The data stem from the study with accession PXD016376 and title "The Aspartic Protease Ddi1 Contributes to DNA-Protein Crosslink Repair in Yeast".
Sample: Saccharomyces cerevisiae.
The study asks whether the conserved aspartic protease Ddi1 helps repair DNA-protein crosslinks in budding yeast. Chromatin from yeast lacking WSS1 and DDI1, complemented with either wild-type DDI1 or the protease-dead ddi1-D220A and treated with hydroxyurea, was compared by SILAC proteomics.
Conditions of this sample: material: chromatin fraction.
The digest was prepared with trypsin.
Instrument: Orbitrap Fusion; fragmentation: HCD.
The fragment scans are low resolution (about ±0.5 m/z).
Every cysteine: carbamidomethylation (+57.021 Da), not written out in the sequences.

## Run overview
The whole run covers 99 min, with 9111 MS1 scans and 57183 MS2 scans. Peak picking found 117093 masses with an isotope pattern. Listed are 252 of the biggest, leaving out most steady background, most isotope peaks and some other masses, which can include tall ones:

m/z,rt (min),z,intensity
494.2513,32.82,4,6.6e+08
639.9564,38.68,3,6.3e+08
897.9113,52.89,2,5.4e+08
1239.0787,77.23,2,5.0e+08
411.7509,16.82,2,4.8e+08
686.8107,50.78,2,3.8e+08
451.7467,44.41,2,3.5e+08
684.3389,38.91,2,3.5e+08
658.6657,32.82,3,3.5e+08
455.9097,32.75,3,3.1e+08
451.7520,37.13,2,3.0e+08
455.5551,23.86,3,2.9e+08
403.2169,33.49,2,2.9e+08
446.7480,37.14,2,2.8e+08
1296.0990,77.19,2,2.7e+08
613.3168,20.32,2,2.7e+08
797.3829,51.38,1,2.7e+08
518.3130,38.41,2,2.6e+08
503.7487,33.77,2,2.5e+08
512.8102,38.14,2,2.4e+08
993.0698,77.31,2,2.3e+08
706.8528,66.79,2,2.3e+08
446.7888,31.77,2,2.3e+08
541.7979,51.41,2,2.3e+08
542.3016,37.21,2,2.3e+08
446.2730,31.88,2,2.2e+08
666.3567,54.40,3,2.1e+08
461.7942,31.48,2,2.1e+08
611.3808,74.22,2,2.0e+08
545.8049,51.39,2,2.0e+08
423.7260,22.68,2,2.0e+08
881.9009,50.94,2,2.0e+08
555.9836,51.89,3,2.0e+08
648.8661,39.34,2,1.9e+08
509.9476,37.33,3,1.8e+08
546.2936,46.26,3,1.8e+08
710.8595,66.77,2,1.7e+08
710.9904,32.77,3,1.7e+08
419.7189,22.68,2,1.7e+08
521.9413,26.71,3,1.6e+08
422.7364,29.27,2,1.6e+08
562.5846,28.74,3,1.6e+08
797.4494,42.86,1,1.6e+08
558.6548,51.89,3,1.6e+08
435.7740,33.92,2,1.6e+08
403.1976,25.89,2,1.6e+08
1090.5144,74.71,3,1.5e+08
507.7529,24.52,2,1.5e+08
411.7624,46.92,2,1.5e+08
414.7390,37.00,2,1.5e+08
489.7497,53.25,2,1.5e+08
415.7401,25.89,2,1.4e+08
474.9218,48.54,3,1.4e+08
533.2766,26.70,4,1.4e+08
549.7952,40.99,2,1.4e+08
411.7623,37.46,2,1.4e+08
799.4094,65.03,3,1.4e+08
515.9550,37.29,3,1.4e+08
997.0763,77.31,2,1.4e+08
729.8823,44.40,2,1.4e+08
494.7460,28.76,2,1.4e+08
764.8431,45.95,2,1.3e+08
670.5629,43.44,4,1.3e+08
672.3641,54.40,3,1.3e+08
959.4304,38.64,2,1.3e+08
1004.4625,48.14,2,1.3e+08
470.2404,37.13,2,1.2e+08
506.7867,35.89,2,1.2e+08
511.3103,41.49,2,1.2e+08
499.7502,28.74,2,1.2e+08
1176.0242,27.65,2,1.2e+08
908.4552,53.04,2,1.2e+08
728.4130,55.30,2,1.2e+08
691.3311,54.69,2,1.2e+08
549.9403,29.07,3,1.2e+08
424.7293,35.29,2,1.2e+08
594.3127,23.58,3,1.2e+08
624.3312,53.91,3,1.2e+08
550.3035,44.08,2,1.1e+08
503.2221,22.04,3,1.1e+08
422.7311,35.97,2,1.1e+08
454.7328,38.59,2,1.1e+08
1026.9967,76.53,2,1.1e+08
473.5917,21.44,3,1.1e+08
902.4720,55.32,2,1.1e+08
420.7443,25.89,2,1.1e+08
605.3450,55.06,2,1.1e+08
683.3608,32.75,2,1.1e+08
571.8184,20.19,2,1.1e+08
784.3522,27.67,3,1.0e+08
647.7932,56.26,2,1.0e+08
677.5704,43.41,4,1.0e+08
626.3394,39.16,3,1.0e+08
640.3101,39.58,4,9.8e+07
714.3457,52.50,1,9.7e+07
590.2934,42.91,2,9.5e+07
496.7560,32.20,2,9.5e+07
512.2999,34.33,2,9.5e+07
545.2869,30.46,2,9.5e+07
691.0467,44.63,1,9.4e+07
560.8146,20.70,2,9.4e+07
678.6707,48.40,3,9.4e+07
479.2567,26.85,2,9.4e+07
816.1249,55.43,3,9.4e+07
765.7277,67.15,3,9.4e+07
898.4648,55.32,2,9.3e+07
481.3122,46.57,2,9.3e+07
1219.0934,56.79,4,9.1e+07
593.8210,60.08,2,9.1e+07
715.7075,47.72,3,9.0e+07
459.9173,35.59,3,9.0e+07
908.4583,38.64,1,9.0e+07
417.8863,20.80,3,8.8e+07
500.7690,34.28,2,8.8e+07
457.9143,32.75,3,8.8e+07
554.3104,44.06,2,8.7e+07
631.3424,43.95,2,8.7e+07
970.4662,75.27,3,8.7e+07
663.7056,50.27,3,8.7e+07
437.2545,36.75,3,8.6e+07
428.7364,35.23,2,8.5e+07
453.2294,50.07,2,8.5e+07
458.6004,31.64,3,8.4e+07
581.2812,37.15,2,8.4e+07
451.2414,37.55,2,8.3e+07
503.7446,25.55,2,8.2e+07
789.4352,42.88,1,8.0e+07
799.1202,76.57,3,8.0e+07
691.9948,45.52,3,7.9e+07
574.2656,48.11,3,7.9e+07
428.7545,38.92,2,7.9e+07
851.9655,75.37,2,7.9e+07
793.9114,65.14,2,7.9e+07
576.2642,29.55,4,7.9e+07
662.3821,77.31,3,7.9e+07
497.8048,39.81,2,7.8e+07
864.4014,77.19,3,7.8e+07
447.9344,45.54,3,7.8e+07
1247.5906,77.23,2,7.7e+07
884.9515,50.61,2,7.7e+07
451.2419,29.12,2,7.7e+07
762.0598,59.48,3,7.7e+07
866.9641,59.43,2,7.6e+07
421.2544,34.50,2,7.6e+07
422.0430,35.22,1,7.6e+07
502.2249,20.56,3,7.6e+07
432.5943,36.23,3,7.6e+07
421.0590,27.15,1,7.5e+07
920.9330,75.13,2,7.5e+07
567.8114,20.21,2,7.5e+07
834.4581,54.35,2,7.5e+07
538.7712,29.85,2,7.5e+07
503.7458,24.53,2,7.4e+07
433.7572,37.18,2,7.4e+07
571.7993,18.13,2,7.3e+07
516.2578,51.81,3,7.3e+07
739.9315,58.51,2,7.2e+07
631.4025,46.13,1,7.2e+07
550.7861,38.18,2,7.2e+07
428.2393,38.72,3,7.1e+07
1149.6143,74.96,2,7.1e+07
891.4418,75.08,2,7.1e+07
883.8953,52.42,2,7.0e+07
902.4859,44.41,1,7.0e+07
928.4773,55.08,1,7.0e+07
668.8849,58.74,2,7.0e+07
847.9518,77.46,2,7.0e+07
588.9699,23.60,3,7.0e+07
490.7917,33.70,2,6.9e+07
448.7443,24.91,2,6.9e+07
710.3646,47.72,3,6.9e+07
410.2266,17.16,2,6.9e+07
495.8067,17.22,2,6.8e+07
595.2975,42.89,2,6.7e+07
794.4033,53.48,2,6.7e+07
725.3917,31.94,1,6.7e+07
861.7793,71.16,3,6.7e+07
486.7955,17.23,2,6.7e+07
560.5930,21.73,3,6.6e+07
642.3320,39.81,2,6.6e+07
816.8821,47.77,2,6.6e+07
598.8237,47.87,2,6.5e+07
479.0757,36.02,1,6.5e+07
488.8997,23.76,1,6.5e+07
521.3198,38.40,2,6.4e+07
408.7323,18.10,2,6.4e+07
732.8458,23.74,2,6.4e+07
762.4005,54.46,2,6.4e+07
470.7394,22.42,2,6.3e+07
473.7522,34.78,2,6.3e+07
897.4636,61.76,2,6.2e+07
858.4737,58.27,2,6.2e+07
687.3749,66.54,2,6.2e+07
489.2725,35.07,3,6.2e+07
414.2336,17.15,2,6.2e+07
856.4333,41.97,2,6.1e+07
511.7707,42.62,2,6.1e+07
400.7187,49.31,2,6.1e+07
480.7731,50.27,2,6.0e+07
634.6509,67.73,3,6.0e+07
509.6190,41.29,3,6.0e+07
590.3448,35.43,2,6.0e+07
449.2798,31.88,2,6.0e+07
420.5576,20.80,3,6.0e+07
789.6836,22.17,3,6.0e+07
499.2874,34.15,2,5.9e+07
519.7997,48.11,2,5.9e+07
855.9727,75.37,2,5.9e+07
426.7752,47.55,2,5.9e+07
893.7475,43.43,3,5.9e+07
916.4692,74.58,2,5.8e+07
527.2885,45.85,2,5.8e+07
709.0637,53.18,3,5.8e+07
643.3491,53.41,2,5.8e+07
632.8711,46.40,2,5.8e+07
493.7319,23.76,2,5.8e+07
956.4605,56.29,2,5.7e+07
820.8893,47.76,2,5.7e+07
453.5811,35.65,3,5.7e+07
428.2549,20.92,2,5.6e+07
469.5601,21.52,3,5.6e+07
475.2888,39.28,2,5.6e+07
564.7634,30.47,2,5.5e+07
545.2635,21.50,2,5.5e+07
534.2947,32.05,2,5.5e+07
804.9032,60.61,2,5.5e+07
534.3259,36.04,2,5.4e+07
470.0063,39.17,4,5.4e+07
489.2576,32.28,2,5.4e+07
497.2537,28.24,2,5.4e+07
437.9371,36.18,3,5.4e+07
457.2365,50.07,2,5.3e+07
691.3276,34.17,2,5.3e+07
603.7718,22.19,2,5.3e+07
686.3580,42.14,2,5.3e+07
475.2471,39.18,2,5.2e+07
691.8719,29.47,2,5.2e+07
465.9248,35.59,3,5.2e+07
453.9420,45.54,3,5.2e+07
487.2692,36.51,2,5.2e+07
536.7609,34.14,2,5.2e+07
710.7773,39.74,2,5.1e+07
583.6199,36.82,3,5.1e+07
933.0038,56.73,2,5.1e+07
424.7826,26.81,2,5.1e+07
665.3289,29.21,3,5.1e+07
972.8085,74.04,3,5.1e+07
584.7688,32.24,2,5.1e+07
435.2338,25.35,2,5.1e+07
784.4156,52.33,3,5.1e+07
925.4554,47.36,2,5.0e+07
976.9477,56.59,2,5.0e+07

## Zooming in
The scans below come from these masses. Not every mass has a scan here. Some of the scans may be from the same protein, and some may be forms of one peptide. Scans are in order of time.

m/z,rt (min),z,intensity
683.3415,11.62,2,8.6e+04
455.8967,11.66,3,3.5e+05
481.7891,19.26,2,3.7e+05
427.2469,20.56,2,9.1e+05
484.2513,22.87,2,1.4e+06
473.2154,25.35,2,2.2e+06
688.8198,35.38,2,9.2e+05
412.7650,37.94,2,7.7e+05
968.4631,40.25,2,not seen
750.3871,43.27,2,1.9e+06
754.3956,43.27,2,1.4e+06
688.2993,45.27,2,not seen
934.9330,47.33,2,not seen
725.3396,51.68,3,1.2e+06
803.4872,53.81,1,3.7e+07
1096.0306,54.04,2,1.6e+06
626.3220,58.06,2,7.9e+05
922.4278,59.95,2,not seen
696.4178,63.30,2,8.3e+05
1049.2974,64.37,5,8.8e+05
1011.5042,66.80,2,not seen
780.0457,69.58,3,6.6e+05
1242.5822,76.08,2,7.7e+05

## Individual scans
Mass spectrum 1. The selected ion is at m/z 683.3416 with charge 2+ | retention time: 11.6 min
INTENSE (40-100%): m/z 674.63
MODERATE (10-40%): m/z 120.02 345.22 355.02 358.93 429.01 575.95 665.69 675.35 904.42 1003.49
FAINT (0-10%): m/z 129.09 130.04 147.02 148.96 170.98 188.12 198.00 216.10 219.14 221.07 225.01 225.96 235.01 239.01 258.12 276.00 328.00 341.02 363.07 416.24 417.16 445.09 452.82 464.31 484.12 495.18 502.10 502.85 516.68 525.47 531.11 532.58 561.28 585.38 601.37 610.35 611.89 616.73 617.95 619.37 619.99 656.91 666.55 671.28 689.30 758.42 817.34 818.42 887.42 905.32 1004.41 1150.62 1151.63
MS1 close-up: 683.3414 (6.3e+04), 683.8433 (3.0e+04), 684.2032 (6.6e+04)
Fragment matches: y1 +K at 147.02 | y2 +E at 276.00 | y4 +RE at 561.28 | y5 +Q at 689.30 | y6 +Q at 817.34 | y7 +S at 904.42 | y7(2+) at 452.82 | y8 +V at 1003.49 | y9 +F at 1150.62 | y9(2+) at 575.95 | y10(2+) +S at 619.37 | b2 +QS at 216.10 | b3 +F at 363.07 | y1-18 at 129.09 | y1-17 at 130.04 | y2-18 at 258.12 | y5-18 at 671.28 | y7-17 at 887.42 | b2-18 at 198.00 | b4-17 at 445.09 | b5-18 at 531.11 | a2 at 188.12 | y5(2+) or b3-18 at 345.22 | prec-18(2+) at 674.63 | imm. F at 120.02 | y7 M+1 at 905.32 | y8 M+1 at 1004.41
Best hit: QSFVSQQREEK, 0.99
Source protein: Protein KRI1 (KRI1, P42846)

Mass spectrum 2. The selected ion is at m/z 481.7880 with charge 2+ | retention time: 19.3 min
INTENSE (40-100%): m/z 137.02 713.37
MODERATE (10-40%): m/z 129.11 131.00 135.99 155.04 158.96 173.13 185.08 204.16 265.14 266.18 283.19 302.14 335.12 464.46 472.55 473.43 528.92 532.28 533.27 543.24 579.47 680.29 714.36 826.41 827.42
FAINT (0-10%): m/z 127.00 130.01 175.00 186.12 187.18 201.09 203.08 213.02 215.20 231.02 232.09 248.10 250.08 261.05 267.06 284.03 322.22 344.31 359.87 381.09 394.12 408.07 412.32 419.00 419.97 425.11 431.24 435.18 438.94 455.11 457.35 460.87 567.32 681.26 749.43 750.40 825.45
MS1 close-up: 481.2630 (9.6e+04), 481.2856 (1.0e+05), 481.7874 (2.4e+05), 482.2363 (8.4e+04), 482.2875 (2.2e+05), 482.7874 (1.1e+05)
Fragment matches: y1 +K(+8.01) at 155.04 | y2 +Q at 283.19 | y3 +E at 412.32 | y4 +M at 543.24 | y6 +GI at 713.37 | y7 +L at 826.41 | b2 +K(+8.01)L at 250.08 | b6 at 680.29 | y1-18 at 137.02 | y2-18 at 265.14 | y2-17 at 266.18 | y3-18 at 394.12 | b2-18 at 232.09 | y6 M+1 at 714.36 | y7 M+1 at 827.42
Best hit: K(+8.01)LGIMEQK(+8.01), 0.99
Source protein: Long-chain-fatty-acid--CoA ligase 1 (FAA1, P30624)

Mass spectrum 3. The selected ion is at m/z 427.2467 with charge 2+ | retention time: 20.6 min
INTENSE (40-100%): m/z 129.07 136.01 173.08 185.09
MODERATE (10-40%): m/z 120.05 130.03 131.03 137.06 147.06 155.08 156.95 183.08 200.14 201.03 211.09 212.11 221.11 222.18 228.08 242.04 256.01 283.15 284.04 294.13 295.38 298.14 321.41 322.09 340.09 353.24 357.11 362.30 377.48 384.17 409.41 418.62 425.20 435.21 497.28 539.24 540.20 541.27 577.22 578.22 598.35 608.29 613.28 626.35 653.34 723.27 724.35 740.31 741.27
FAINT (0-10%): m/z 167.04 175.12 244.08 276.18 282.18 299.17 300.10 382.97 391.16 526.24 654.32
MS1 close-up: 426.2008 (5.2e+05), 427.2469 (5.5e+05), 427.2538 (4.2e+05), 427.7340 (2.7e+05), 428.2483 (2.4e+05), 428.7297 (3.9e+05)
Fragment matches: y1 +K(+8.01) at 155.08 | y2 +G at 212.11 | y3 +A at 283.15 | y4 +T at 384.17 | y5 +L at 497.28 | y6 +E at 626.35 | y7 +N at 740.31 | b2 +LN at 228.08 | b3 +E at 357.11 | y6-18 at 608.29 | b2-17 at 211.09 | b3-17 at 340.09 | a2 at 200.14
Best hit: LNELTAGK(+8.01), 0.99
Source protein: Oligomycin resistance ATP-dependent permease YOR1 (YOR1, P53049)

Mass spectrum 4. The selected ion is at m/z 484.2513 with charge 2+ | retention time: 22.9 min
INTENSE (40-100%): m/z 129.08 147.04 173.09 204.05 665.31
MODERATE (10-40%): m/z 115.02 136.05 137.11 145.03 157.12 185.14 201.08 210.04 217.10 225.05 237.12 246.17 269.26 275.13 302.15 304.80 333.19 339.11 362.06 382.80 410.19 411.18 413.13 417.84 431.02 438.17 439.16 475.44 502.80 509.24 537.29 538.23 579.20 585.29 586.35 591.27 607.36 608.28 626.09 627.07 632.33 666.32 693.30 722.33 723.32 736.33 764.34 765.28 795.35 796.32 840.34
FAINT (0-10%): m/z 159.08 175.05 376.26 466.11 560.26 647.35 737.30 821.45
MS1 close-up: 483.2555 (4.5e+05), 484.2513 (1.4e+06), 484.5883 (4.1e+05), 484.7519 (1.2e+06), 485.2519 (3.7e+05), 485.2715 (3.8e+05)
Fragment matches: y2 +GA at 147.04 | y3 +G at 204.05 | b2 +HS at 225.05 | b3 +N at 339.11 | b4 +V at 438.17 | b5 +V at 537.29 | b6 +A at 608.28 | b7 +G at 665.31 | b7(2+) at 333.19 | b8 +V at 764.34 | b9 +G at 821.45 | y2-18 at 129.08 | b6-17 at 591.27 | b7-18 at 647.35 | a4 at 410.19 | prec-18(2+) at 475.44 | b5 M+1 at 538.23 | b7 M+1 at 666.32
Best hit: HSNVVAGVGGA, 0.99
Source protein: Long-chain-fatty-acid--CoA ligase 1 (FAA1, P30624)

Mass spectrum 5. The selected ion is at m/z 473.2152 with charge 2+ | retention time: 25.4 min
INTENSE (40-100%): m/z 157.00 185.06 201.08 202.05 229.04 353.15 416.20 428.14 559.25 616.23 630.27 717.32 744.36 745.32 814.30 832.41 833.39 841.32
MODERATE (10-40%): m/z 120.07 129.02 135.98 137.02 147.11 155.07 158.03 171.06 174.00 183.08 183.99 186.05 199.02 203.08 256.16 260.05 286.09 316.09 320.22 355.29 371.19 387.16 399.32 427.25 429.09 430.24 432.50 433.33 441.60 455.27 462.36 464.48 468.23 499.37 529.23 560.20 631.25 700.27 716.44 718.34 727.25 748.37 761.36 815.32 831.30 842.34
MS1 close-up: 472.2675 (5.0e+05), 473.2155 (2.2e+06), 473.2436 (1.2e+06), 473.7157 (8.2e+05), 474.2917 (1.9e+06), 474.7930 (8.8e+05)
Fragment matches: y1 +R(+10.01) at 185.06 | y2 +W at 371.19 | y3 +G at 428.14 | y4 +M at 559.25 | y5 +A at 630.27 | y6 +N at 744.36 | y7 +S at 831.30 | y7(2+) at 416.20 | b2 +NS at 202.05 | b3 +N at 316.09 | b4 +A at 387.16 | b7 +MGW at 761.36 | y2-18 at 353.15 | y6-17 at 727.25 | a2 at 174.00 | prec-18(2+) at 464.48 | y3 M+1 at 429.09 | y4 M+1 at 560.20 | y5 M+1 at 631.25 | y6 M+1 at 745.32
Best hit: NSNAMGWR(+10.01), 0.99
Source protein: Long-chain-fatty-acid--CoA ligase 1 (FAA1, P30624)

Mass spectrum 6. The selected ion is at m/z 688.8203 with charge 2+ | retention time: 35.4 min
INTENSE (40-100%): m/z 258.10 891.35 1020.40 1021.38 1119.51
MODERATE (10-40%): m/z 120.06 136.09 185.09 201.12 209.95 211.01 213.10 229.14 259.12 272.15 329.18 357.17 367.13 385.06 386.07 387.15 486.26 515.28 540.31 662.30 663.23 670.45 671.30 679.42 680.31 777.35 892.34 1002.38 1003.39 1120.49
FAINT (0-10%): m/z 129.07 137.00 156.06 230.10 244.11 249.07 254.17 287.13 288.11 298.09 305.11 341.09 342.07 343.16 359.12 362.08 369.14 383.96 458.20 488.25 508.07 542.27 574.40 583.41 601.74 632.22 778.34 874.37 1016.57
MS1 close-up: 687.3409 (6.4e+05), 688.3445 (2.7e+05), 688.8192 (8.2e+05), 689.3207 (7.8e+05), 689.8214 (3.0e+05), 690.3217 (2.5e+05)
Fragment matches: y2 +R(+10.01)S at 272.15 | y3 +N at 386.07 | y4 +E at 515.28 | y5 +F at 662.30 | y6 +D at 777.35 | y7 +N at 891.35 | y8 +E at 1020.40 | y9 +V at 1119.51 | b3 +SGI at 258.10 | b4 +V at 357.17 | b5 +E at 486.26 | y2-18 at 254.17 | y3-17 at 369.14 | y7-17 at 874.37 | y8-18 at 1002.38 | a4 at 329.18 | a5 at 458.20 | imm. F at 120.06 | y5 M+1 at 663.23 | y6 M+1 at 778.34 | y7 M+1 at 892.34 | y8 M+1 at 1021.38 | y9 M+1 at 1120.49
Best hit: SGIVENDFENR(+10.01)S, 0.99
Source protein: Oligomycin resistance ATP-dependent permease YOR1 (YOR1, P53049)

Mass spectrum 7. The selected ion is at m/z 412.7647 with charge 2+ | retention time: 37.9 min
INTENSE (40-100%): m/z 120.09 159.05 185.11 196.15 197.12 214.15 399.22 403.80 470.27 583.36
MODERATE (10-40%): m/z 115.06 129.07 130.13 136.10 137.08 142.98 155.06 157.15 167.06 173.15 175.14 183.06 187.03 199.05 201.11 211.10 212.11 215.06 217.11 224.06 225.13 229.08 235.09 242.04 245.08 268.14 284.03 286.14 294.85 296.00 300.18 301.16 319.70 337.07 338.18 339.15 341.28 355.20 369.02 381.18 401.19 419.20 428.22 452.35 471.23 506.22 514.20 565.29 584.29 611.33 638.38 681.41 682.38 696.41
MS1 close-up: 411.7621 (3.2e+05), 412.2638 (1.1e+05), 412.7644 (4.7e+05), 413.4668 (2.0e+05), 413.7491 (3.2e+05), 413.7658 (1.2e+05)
Fragment matches: y1 +R(+10.01) at 185.11 | y2 +T at 286.14 | y3 +L at 399.22 | y4 +A at 470.27 | y5 +L at 583.36 | y6 +L at 696.41 | b2 +QL at 242.04 | b3 +L at 355.20 | y1-18 at 167.06 | y3-18 at 381.18 | b2-18 at 224.06 | b3-17 at 338.18 | a2 at 214.15 | prec-18(2+) at 403.80 | y4 M+1 at 471.23 | y5 M+1 at 584.29
Best hit: QLLALTR(+10.01), 0.99
Source protein: Oligomycin resistance ATP-dependent permease YOR1 (YOR1, P53049)

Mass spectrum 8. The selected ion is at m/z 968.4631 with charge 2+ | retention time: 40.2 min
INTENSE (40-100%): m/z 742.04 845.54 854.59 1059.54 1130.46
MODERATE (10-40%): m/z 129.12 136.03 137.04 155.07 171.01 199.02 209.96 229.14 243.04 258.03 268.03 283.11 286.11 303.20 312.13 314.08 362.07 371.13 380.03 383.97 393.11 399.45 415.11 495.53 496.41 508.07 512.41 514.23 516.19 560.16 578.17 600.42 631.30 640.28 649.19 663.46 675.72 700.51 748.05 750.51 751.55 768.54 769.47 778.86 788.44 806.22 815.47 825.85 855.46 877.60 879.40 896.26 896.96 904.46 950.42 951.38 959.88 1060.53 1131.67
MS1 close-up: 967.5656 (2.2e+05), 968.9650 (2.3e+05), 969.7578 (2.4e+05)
Fragment matches: y1 +K(+8.01) at 155.07 | y2 +Q at 283.11 | y4 +TQ at 512.41 | y5 +Q at 640.28 | y6 +Q at 768.54 | y7 +Q at 896.26 | y8 +Y at 1059.54 | y9 +A at 1130.46 | y14(2+) at 854.59 | b2 +LD at 229.14 | b5 +PTS at 514.23 | b7 +YE at 806.22 | y3-18 at 393.11 | y7-17 at 879.40 | y14-18(2+) at 845.54 | a6 at 649.19 | imm. Y at 136.03 | y8 M+1 at 1060.53
Best hit: LDPTSYEAYQQQTQQK(+8.01), 0.99
Source protein: Casein kinase I homolog 2 (YCK2, P23292)

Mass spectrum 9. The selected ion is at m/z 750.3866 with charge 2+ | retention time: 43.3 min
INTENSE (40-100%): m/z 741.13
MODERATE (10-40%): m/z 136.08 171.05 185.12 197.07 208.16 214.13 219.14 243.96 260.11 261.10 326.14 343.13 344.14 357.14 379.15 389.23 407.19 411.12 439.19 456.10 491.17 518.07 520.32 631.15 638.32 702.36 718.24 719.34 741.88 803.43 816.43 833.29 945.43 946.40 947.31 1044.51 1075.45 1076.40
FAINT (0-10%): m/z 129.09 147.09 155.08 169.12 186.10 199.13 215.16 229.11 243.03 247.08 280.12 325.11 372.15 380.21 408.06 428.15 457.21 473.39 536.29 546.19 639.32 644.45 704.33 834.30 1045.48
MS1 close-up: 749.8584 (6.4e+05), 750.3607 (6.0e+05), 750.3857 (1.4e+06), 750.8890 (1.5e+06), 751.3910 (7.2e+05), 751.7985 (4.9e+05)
Fragment matches: y1 +K at 147.09 | y2 +N at 261.10 | y3 +Q at 389.23 | y6 +ALE at 702.36 | y7 +N at 816.43 | y8 +E at 945.43 | y8(2+) at 473.39 | y9 +V at 1044.51 | b2 +VN at 214.13 | b3 +E at 343.13 | b4 +L at 456.10 | y1-18 at 129.09 | y2-18 at 243.03 | y3-17 at 372.15 | b2-17 at 197.07 | b3-18 at 325.11 | b3-17 at 326.14 | b4-17 at 439.19 | a4 at 428.15 | prec-18(2+) at 741.13 | b4 M+1 at 457.21 | y9 M+1 at 1045.48
Best hit: VNELVENALEQNK, 0.99
Source protein: Protein KRI1 (KRI1, P42846)

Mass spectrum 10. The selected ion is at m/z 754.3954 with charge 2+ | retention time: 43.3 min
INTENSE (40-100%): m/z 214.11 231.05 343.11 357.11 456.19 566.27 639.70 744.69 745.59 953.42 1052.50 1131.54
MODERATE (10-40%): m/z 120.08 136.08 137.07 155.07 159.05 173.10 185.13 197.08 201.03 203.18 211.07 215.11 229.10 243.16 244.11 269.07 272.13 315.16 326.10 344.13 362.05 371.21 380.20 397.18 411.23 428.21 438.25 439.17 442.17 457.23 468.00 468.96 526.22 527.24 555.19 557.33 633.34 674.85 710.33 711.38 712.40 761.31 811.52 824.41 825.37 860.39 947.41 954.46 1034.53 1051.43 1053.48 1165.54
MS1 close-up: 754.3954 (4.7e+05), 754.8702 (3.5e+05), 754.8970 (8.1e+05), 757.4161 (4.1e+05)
Compared with scan 9, the neutral mass is about 8.02 Da heavier. Recurring here: that scan's b2, b3 and b4. Moved by the same mass: scan 9's y1 to 155.07, y2 to 269.07, y3 to 397.18, y6 to 710.33, y7 to 824.41.
Fragment matches: y1 +K(+8.01) at 155.07 | y2 +N at 269.07 | y3 +Q at 397.18 | y4 +E at 526.22 | y6 +AL at 710.33 | y7 +N at 824.41 | y8 +E at 953.42 | y9 +V at 1052.50 | y10 +L at 1165.54 | b2 +VN at 214.11 | b3 +E at 343.11 | b4 +L at 456.19 | b5 +V at 555.19 | y1-18 at 137.07 | y3-17 at 380.20 | y9-18 at 1034.53 | b2-17 at 197.08 | b3-17 at 326.10 | b4-18 at 438.25 | b4-17 at 439.17 | a3 at 315.16 | a4 at 428.21 | prec-18(2+) at 745.59 | b4 M+1 at 457.23 | y7 M+1 at 825.37 | y8 M+1 at 954.46 | y9 M+1 at 1053.48
Best hit: VNELVENALEQNK(+8.01), 0.99
Source protein: Protein KRI1 (KRI1, P42846)

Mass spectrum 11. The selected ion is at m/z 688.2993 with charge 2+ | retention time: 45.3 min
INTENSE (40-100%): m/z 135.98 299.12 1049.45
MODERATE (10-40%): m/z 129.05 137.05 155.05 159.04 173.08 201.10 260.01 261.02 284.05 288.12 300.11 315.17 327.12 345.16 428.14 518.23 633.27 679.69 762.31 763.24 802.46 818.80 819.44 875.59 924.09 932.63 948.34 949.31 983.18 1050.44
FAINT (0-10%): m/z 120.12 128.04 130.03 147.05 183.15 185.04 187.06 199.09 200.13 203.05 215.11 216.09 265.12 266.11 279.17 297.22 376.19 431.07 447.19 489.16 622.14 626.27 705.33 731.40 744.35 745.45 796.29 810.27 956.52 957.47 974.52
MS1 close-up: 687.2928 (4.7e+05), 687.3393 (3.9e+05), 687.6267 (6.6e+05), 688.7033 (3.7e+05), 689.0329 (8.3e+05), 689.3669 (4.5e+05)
Fragment matches: y1 +K(+8.01) at 155.05 | y2 +E at 284.05 | y3 +Y at 447.19 | y4 +A at 518.23 | y5 +D at 633.27 | y6 +E at 762.31 | y7 +W at 948.34 | y8 +T at 1049.45 | b2 +YY at 327.12 | b3 +T at 428.14 | y6-18 at 744.35 | a2 at 299.12 | imm. W at 159.04 | y6 M+1 at 763.24 | y7 M+1 at 949.31 | y8 M+1 at 1050.44
Best hit: YYTWEDAYEK(+8.01), 0.99
Source protein: Oligomycin resistance ATP-dependent permease YOR1 (YOR1, P53049)

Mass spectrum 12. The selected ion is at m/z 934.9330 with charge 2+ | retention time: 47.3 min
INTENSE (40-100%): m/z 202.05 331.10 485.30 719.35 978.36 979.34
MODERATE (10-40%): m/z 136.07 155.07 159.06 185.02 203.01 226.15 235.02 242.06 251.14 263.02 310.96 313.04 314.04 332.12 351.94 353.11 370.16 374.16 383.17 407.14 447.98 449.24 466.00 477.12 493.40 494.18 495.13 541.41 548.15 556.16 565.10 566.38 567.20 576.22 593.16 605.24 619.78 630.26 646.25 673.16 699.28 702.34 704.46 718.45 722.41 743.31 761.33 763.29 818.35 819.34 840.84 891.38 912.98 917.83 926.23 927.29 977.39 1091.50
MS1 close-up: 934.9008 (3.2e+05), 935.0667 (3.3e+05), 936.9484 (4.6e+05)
Fragment matches: y1 +K(+8.01) at 155.07 | y2 +S at 242.06 | y3 +Q at 370.16 | y4 +D at 485.30 | y5 +A at 556.16 | y6 +Y at 719.35 | y7 +V at 818.35 | y8 +C at 978.36 | y9 +I at 1091.50 | b2 +SN at 202.05 | b3 +E at 331.10 | b4 +Y at 494.18 | b5 +V at 593.16 | b8 +ANI at 891.38 | b2-17 at 185.02 | b3-18 at 313.04 | b4-17 at 477.12 | b5-17 at 576.22 | b6-18 at 646.25 | b7-17 at 761.33 | imm. Y at 136.07 | y8 M+1 at 979.34
Best hit: SNEYVANICVYADQSK(+8.01), 0.99
Source protein: Long-chain-fatty-acid--CoA ligase 1 (FAA1, P30624)

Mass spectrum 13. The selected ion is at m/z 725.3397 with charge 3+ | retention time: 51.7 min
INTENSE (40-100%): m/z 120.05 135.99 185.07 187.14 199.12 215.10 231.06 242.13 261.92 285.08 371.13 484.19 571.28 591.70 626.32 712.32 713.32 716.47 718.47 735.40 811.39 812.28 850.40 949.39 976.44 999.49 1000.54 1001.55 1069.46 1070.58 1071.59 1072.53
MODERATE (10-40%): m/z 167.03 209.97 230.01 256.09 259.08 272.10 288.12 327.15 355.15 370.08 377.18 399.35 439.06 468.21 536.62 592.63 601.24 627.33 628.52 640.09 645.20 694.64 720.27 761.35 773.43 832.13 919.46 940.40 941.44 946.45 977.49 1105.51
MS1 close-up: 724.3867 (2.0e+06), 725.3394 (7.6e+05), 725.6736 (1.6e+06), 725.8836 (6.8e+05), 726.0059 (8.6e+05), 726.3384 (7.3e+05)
Fragment matches: y1 +R(+10.01) at 185.07 | y3 +GE at 371.13 | y4 +L at 484.19 | y5 +S at 571.28 | y6 +F at 718.47 | y8 +SN at 919.46 | y9 +G at 976.44 | y10 +E at 1105.51 | b2 +FH at 285.08 | b6 at 712.32 | b7 +V at 811.39 | b8 +E at 940.40 | b9 +E at 1069.46 | b11(2+) +EG at 628.52 | a3 at 370.08 | b13-17(2+) or b13-18(2+) at 720.27 | imm. F at 120.05 | b6 M+1 at 713.32 | y9 M+1 at 977.49 | b9 M+1 at 1070.58
Best hit: FHLDQAVEEEGSNFSLGER(+10.01), 0.99
Source protein: Oligomycin resistance ATP-dependent permease YOR1 (YOR1, P53049)

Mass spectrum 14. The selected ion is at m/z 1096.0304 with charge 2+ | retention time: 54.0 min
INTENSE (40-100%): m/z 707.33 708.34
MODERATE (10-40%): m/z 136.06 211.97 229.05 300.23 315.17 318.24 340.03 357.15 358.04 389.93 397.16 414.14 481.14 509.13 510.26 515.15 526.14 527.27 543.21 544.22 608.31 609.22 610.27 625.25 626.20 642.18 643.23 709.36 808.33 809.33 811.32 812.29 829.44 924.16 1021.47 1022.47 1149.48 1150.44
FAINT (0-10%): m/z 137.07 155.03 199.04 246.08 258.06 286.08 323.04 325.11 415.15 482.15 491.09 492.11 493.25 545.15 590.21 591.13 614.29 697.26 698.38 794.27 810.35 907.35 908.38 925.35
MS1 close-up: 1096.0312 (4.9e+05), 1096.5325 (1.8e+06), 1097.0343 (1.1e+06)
Fragment matches: y1 +K(+8.01) at 155.03 | y2 +Y at 318.24 | y3 +Y at 481.14 | y4 +E at 610.27 | y5 +P at 707.33 | y6 +T at 808.33 | y7 +V at 907.35 | y8 +N at 1021.47 | y10 +GA at 1149.48 | b2 +NN at 229.05 | b3 +Q at 357.15 | b4 +G at 414.14 | b5 +E at 543.21 | b6 +V at 642.18 | y2-18 at 300.23 | b2-17 at 211.97 | b3-17 at 340.03 | b4-17 at 397.16 | b5-17 at 526.14 | b6-17 at 625.25 | b7-17 at 811.32 | a5 at 515.15 | a6 at 614.29 | imm. Y at 136.06 | y3 M+1 at 482.15 | y5 M+1 at 708.34
Best hit: NNQGEVWITGANVTPEYYK(+8.01), 0.99
Source protein: Long-chain-fatty-acid--CoA ligase 1 (FAA1, P30624)

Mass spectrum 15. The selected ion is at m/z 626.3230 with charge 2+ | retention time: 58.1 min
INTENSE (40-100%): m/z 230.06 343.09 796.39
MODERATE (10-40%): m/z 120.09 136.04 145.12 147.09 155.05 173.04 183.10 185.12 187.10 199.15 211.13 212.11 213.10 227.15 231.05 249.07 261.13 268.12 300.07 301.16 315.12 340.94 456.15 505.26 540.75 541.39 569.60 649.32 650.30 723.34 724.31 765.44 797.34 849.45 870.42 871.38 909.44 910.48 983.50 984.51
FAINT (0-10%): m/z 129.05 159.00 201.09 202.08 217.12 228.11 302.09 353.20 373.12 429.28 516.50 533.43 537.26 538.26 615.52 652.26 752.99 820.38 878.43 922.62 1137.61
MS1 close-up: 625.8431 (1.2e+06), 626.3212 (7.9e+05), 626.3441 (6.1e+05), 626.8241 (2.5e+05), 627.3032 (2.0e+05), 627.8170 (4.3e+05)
Fragment matches: y1 +K at 147.09 | y2 +N at 261.13 | y4 +PF at 505.26 | y6 +GS at 649.32 | y7 +F at 796.39 | y8 +I at 909.44 | b2 +DN at 230.06 | b3 +I at 343.09 | b4 +I at 456.15 | y1-18 at 129.05 | b2-17 at 213.10 | a2 at 202.08 | a3 at 315.12 | imm. F at 120.09 | y6 M+1 at 650.30 | y7 M+1 at 797.34 | y8 M+1 at 910.48
Best hit: DNIIFGSPFNK, 0.99
Source protein: Oligomycin resistance ATP-dependent permease YOR1 (YOR1, P53049)

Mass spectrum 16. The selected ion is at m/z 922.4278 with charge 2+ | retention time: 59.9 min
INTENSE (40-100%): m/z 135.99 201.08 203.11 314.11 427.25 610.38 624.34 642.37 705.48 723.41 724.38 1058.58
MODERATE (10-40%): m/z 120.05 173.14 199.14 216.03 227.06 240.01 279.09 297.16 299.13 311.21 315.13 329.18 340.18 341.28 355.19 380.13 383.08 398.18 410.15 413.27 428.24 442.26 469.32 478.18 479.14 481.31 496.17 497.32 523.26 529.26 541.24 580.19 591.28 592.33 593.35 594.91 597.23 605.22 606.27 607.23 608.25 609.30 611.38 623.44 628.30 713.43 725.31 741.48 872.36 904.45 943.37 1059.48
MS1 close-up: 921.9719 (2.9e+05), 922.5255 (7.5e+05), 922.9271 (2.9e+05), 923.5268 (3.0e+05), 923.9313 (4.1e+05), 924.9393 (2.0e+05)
Fragment matches: y2 +NR(+10.01) at 299.13 | y3 +V at 398.18 | y4 +A at 469.32 | y5 +Q at 597.23 | y7 +FQ at 872.36 | y8 +A at 943.37 | y9 +D at 1058.58 | b3 +TDY at 380.13 | b4 +T at 481.31 | b6 +AA at 623.44 | b2-18 at 199.14 | b6-18 at 605.22 | imm. F at 120.05 | imm. Y at 135.99 | y9 M+1 at 1059.48
Best hit: TDYTAAYDAFQQAVNR(+10.01), 0.99
Source protein: General transcriptional corepressor CYC8 (CYC8, P14922)

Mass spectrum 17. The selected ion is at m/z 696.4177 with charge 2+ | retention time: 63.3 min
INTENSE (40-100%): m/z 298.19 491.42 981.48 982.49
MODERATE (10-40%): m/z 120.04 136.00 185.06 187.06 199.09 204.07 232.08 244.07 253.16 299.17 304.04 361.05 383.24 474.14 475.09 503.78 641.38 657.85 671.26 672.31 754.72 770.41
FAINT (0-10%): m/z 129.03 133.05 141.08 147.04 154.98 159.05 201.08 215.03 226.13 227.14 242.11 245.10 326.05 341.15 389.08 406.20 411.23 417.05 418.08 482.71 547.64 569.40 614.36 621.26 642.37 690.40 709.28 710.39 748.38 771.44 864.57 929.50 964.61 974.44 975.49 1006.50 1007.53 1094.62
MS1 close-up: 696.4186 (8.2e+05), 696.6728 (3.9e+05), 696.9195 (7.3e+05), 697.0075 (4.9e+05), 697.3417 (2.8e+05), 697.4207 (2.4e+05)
Fragment matches: y5 at 641.38 | y8 +PQD at 981.48 | y8(2+) at 491.42 | y9 +I at 1094.62 | b3 +LAI at 298.19 | b4 +I at 411.23 | b9-18 at 929.50 | a4 at 383.24 | y1 or b2 at 185.06 | imm. F at 120.04 | y5 M+1 at 642.37 | y8 M+1 at 982.49
Best hit: LAIIPQDPVLFR(+10.01), 0.55; something else, 0.45
Source protein: Oligomycin resistance ATP-dependent permease YOR1 (YOR1, P53049), if the peptide is right

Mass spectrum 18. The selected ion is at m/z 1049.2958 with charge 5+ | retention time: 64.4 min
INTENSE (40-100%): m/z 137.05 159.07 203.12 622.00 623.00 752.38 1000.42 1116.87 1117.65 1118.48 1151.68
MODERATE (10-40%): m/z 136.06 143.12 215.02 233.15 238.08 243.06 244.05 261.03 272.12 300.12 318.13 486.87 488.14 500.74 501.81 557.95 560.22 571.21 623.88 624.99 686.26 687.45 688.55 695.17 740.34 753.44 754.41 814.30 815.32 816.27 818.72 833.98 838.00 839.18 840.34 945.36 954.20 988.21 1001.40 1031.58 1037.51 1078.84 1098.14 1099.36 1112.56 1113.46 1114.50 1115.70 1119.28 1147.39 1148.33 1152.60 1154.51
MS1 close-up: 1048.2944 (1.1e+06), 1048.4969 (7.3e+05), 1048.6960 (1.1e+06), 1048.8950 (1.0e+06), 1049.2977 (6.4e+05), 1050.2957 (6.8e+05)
Fragment matches: no ion series assigned
Best hit: no peptide assigned

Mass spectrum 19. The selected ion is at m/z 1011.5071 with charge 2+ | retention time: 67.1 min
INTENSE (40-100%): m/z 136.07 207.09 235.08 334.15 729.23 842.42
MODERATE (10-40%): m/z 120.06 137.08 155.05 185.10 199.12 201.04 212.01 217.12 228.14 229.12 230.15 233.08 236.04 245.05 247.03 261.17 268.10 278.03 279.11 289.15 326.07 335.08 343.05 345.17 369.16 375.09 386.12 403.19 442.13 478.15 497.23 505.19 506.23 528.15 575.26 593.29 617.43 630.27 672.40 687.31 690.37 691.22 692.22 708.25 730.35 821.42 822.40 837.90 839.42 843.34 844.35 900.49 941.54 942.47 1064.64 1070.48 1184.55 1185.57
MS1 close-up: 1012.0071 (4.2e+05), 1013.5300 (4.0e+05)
Fragment matches: y1 +K(+8.01) at 155.05 | y2 +I at 268.10 | y3 +T at 369.16 | y6 +GMD at 672.40 | y7 +G at 729.23 | y8 +L at 842.42 | y9 +V at 941.54 | y10 +E at 1070.48 | y11 +N at 1184.55 | b2 +SF at 235.08 | b3 +V at 334.15 | b4 +Y at 497.23 | b2-18 at 217.12 | b6-17 at 708.25 | b7-17 at 821.42 | a2 at 207.09 | b5-18 or y11(2+) at 593.29 | imm. F at 120.06 | imm. Y at 136.07 | y7 M+1 at 730.35 | y8 M+1 at 843.34 | y9 M+1 at 942.47 | y11 M+1 at 1185.57
Best hit: SFVYNNLNEVLGGMDTIK(+8.01), 0.99
Source protein: Oligomycin resistance ATP-dependent permease YOR1 (YOR1, P53049)

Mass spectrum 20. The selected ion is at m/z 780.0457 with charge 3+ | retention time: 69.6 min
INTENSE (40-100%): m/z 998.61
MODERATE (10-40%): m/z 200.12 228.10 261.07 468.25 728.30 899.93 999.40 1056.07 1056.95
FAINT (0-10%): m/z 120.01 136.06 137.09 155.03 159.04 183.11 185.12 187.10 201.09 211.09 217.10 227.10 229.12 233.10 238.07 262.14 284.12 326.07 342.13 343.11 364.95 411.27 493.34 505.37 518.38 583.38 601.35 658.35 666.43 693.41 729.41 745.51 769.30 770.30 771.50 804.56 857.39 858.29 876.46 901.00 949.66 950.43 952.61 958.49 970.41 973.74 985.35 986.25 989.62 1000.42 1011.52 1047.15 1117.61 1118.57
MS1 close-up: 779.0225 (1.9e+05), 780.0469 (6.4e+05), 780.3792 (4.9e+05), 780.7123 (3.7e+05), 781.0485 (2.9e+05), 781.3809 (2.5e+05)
Fragment matches: y1 +R(+10.01) at 185.12 | y2 +V at 284.12 | y4 +AL at 468.25 | y5 +D at 583.38 | y6 +W at 769.30 | y8 +EL at 1011.52 | y14(2+) at 876.46 | y16(2+) +PF at 998.61 | y17(2+) +D at 1056.07 | b2 +NL at 228.10 | b3 +D at 343.11 | b2-17 at 211.09 | b3-17 at 326.07 | a2 at 200.12 | imm. F at 120.01 | imm. W at 159.04
Best hit: NLDPFNER(+10.01)TDDELWDALVR(+10.01), 0.99
Source protein: Oligomycin resistance ATP-dependent permease YOR1 (YOR1, P53049)

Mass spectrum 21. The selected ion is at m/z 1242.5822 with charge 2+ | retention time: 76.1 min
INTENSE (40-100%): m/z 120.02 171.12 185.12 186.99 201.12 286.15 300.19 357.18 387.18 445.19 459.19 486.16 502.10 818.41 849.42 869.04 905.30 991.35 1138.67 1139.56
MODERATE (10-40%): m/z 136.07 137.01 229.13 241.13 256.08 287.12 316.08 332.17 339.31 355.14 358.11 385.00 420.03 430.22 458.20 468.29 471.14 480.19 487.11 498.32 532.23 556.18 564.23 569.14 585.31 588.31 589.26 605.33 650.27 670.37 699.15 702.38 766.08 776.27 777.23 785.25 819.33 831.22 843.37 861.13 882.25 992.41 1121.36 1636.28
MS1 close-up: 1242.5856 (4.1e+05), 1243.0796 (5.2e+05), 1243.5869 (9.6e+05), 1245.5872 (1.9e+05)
Fragment matches: y1 +R(+10.01) at 185.12 | y2 +F at 332.17 | y3 +I at 445.19 | y4 +S at 532.23 | y6 +ED at 776.27 | y8 +SQ at 991.35 | y9 +F at 1138.67 | y13(2+) at 818.41 | y14(2+) +T at 869.04 | b2 +GE at 186.99 | b3 +V at 286.15 | b4 +A at 357.18 | b5 +E at 486.16 | b8 +FDT at 849.42 | y9-17 at 1121.36 | b5-18 at 468.29 | imm. F at 120.02 | y8 M+1 at 992.41 | y9 M+1 at 1139.56
Best hit: GEVAEFDTPWTLFSQEDSIFR(+10.01), 0.99
Source protein: Oligomycin resistance ATP-dependent permease YOR1 (YOR1, P53049)

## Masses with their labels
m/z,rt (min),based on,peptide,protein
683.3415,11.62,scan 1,QSFVSQQREEK,KRI1
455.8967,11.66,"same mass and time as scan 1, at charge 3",QSFVSQQREEK,KRI1
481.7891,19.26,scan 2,K(+8.01)LGIMEQK(+8.01),FAA1
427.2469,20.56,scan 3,LNELTAGK(+8.01),YOR1
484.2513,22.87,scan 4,HSNVVAGVGGA,FAA1
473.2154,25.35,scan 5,NSNAMGWR(+10.01),FAA1
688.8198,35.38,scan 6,SGIVENDFENR(+10.01)S,YOR1
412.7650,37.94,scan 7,QLLALTR(+10.01),YOR1
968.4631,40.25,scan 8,LDPTSYEAYQQQTQQK(+8.01),YCK2
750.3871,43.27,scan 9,VNELVENALEQNK,KRI1
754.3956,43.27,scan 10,VNELVENALEQNK(+8.01),KRI1
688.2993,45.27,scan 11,YYTWEDAYEK(+8.01),YOR1
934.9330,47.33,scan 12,SNEYVANICVYADQSK(+8.01),FAA1
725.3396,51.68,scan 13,FHLDQAVEEEGSNFSLGER(+10.01),YOR1
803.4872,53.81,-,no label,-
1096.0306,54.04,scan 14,NNQGEVWITGANVTPEYYK(+8.01),FAA1
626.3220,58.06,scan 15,DNIIFGSPFNK,YOR1
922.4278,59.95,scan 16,TDYTAAYDAFQQAVNR(+10.01),CYC8
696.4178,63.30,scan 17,LAIIPQDPVLFR(+10.01) (uncertain),"YOR1, if the peptide is right"
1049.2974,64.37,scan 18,no label,-
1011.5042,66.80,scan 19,SFVYNNLNEVLGGMDTIK(+8.01),YOR1
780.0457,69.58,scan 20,NLDPFNER(+10.01)TDDELWDALVR(+10.01),YOR1
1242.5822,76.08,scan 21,GEVAEFDTPWTLFSQEDSIFR(+10.01),YOR1

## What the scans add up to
- Scans 1, 9 and 10: 2 peptides of Protein KRI1 (KRI1, P42846). These scans cover residues 155-165 and 440-452 of its 591 residues.
- Scans 2, 4, 5, 12 and 14: 5 peptides of Long-chain-fatty-acid--CoA ligase 1 (FAA1, P30624). These scans cover residues 55-62, 284-294, 501-519, 577-592 and 612-619 of its 700 residues.
- Scans 3, 6, 7, 11, 13, 15, 19, 20 and 21: 9 peptides of Oligomycin resistance ATP-dependent permease YOR1 (YOR1, P53049). These scans cover residues 403-412, 666-676, 1068-1085, 1263-1270, 1307-1325, 1354-1379, 1440-1460 and 1466-1477 of its 1477 residues. Scan 17 may belong here too.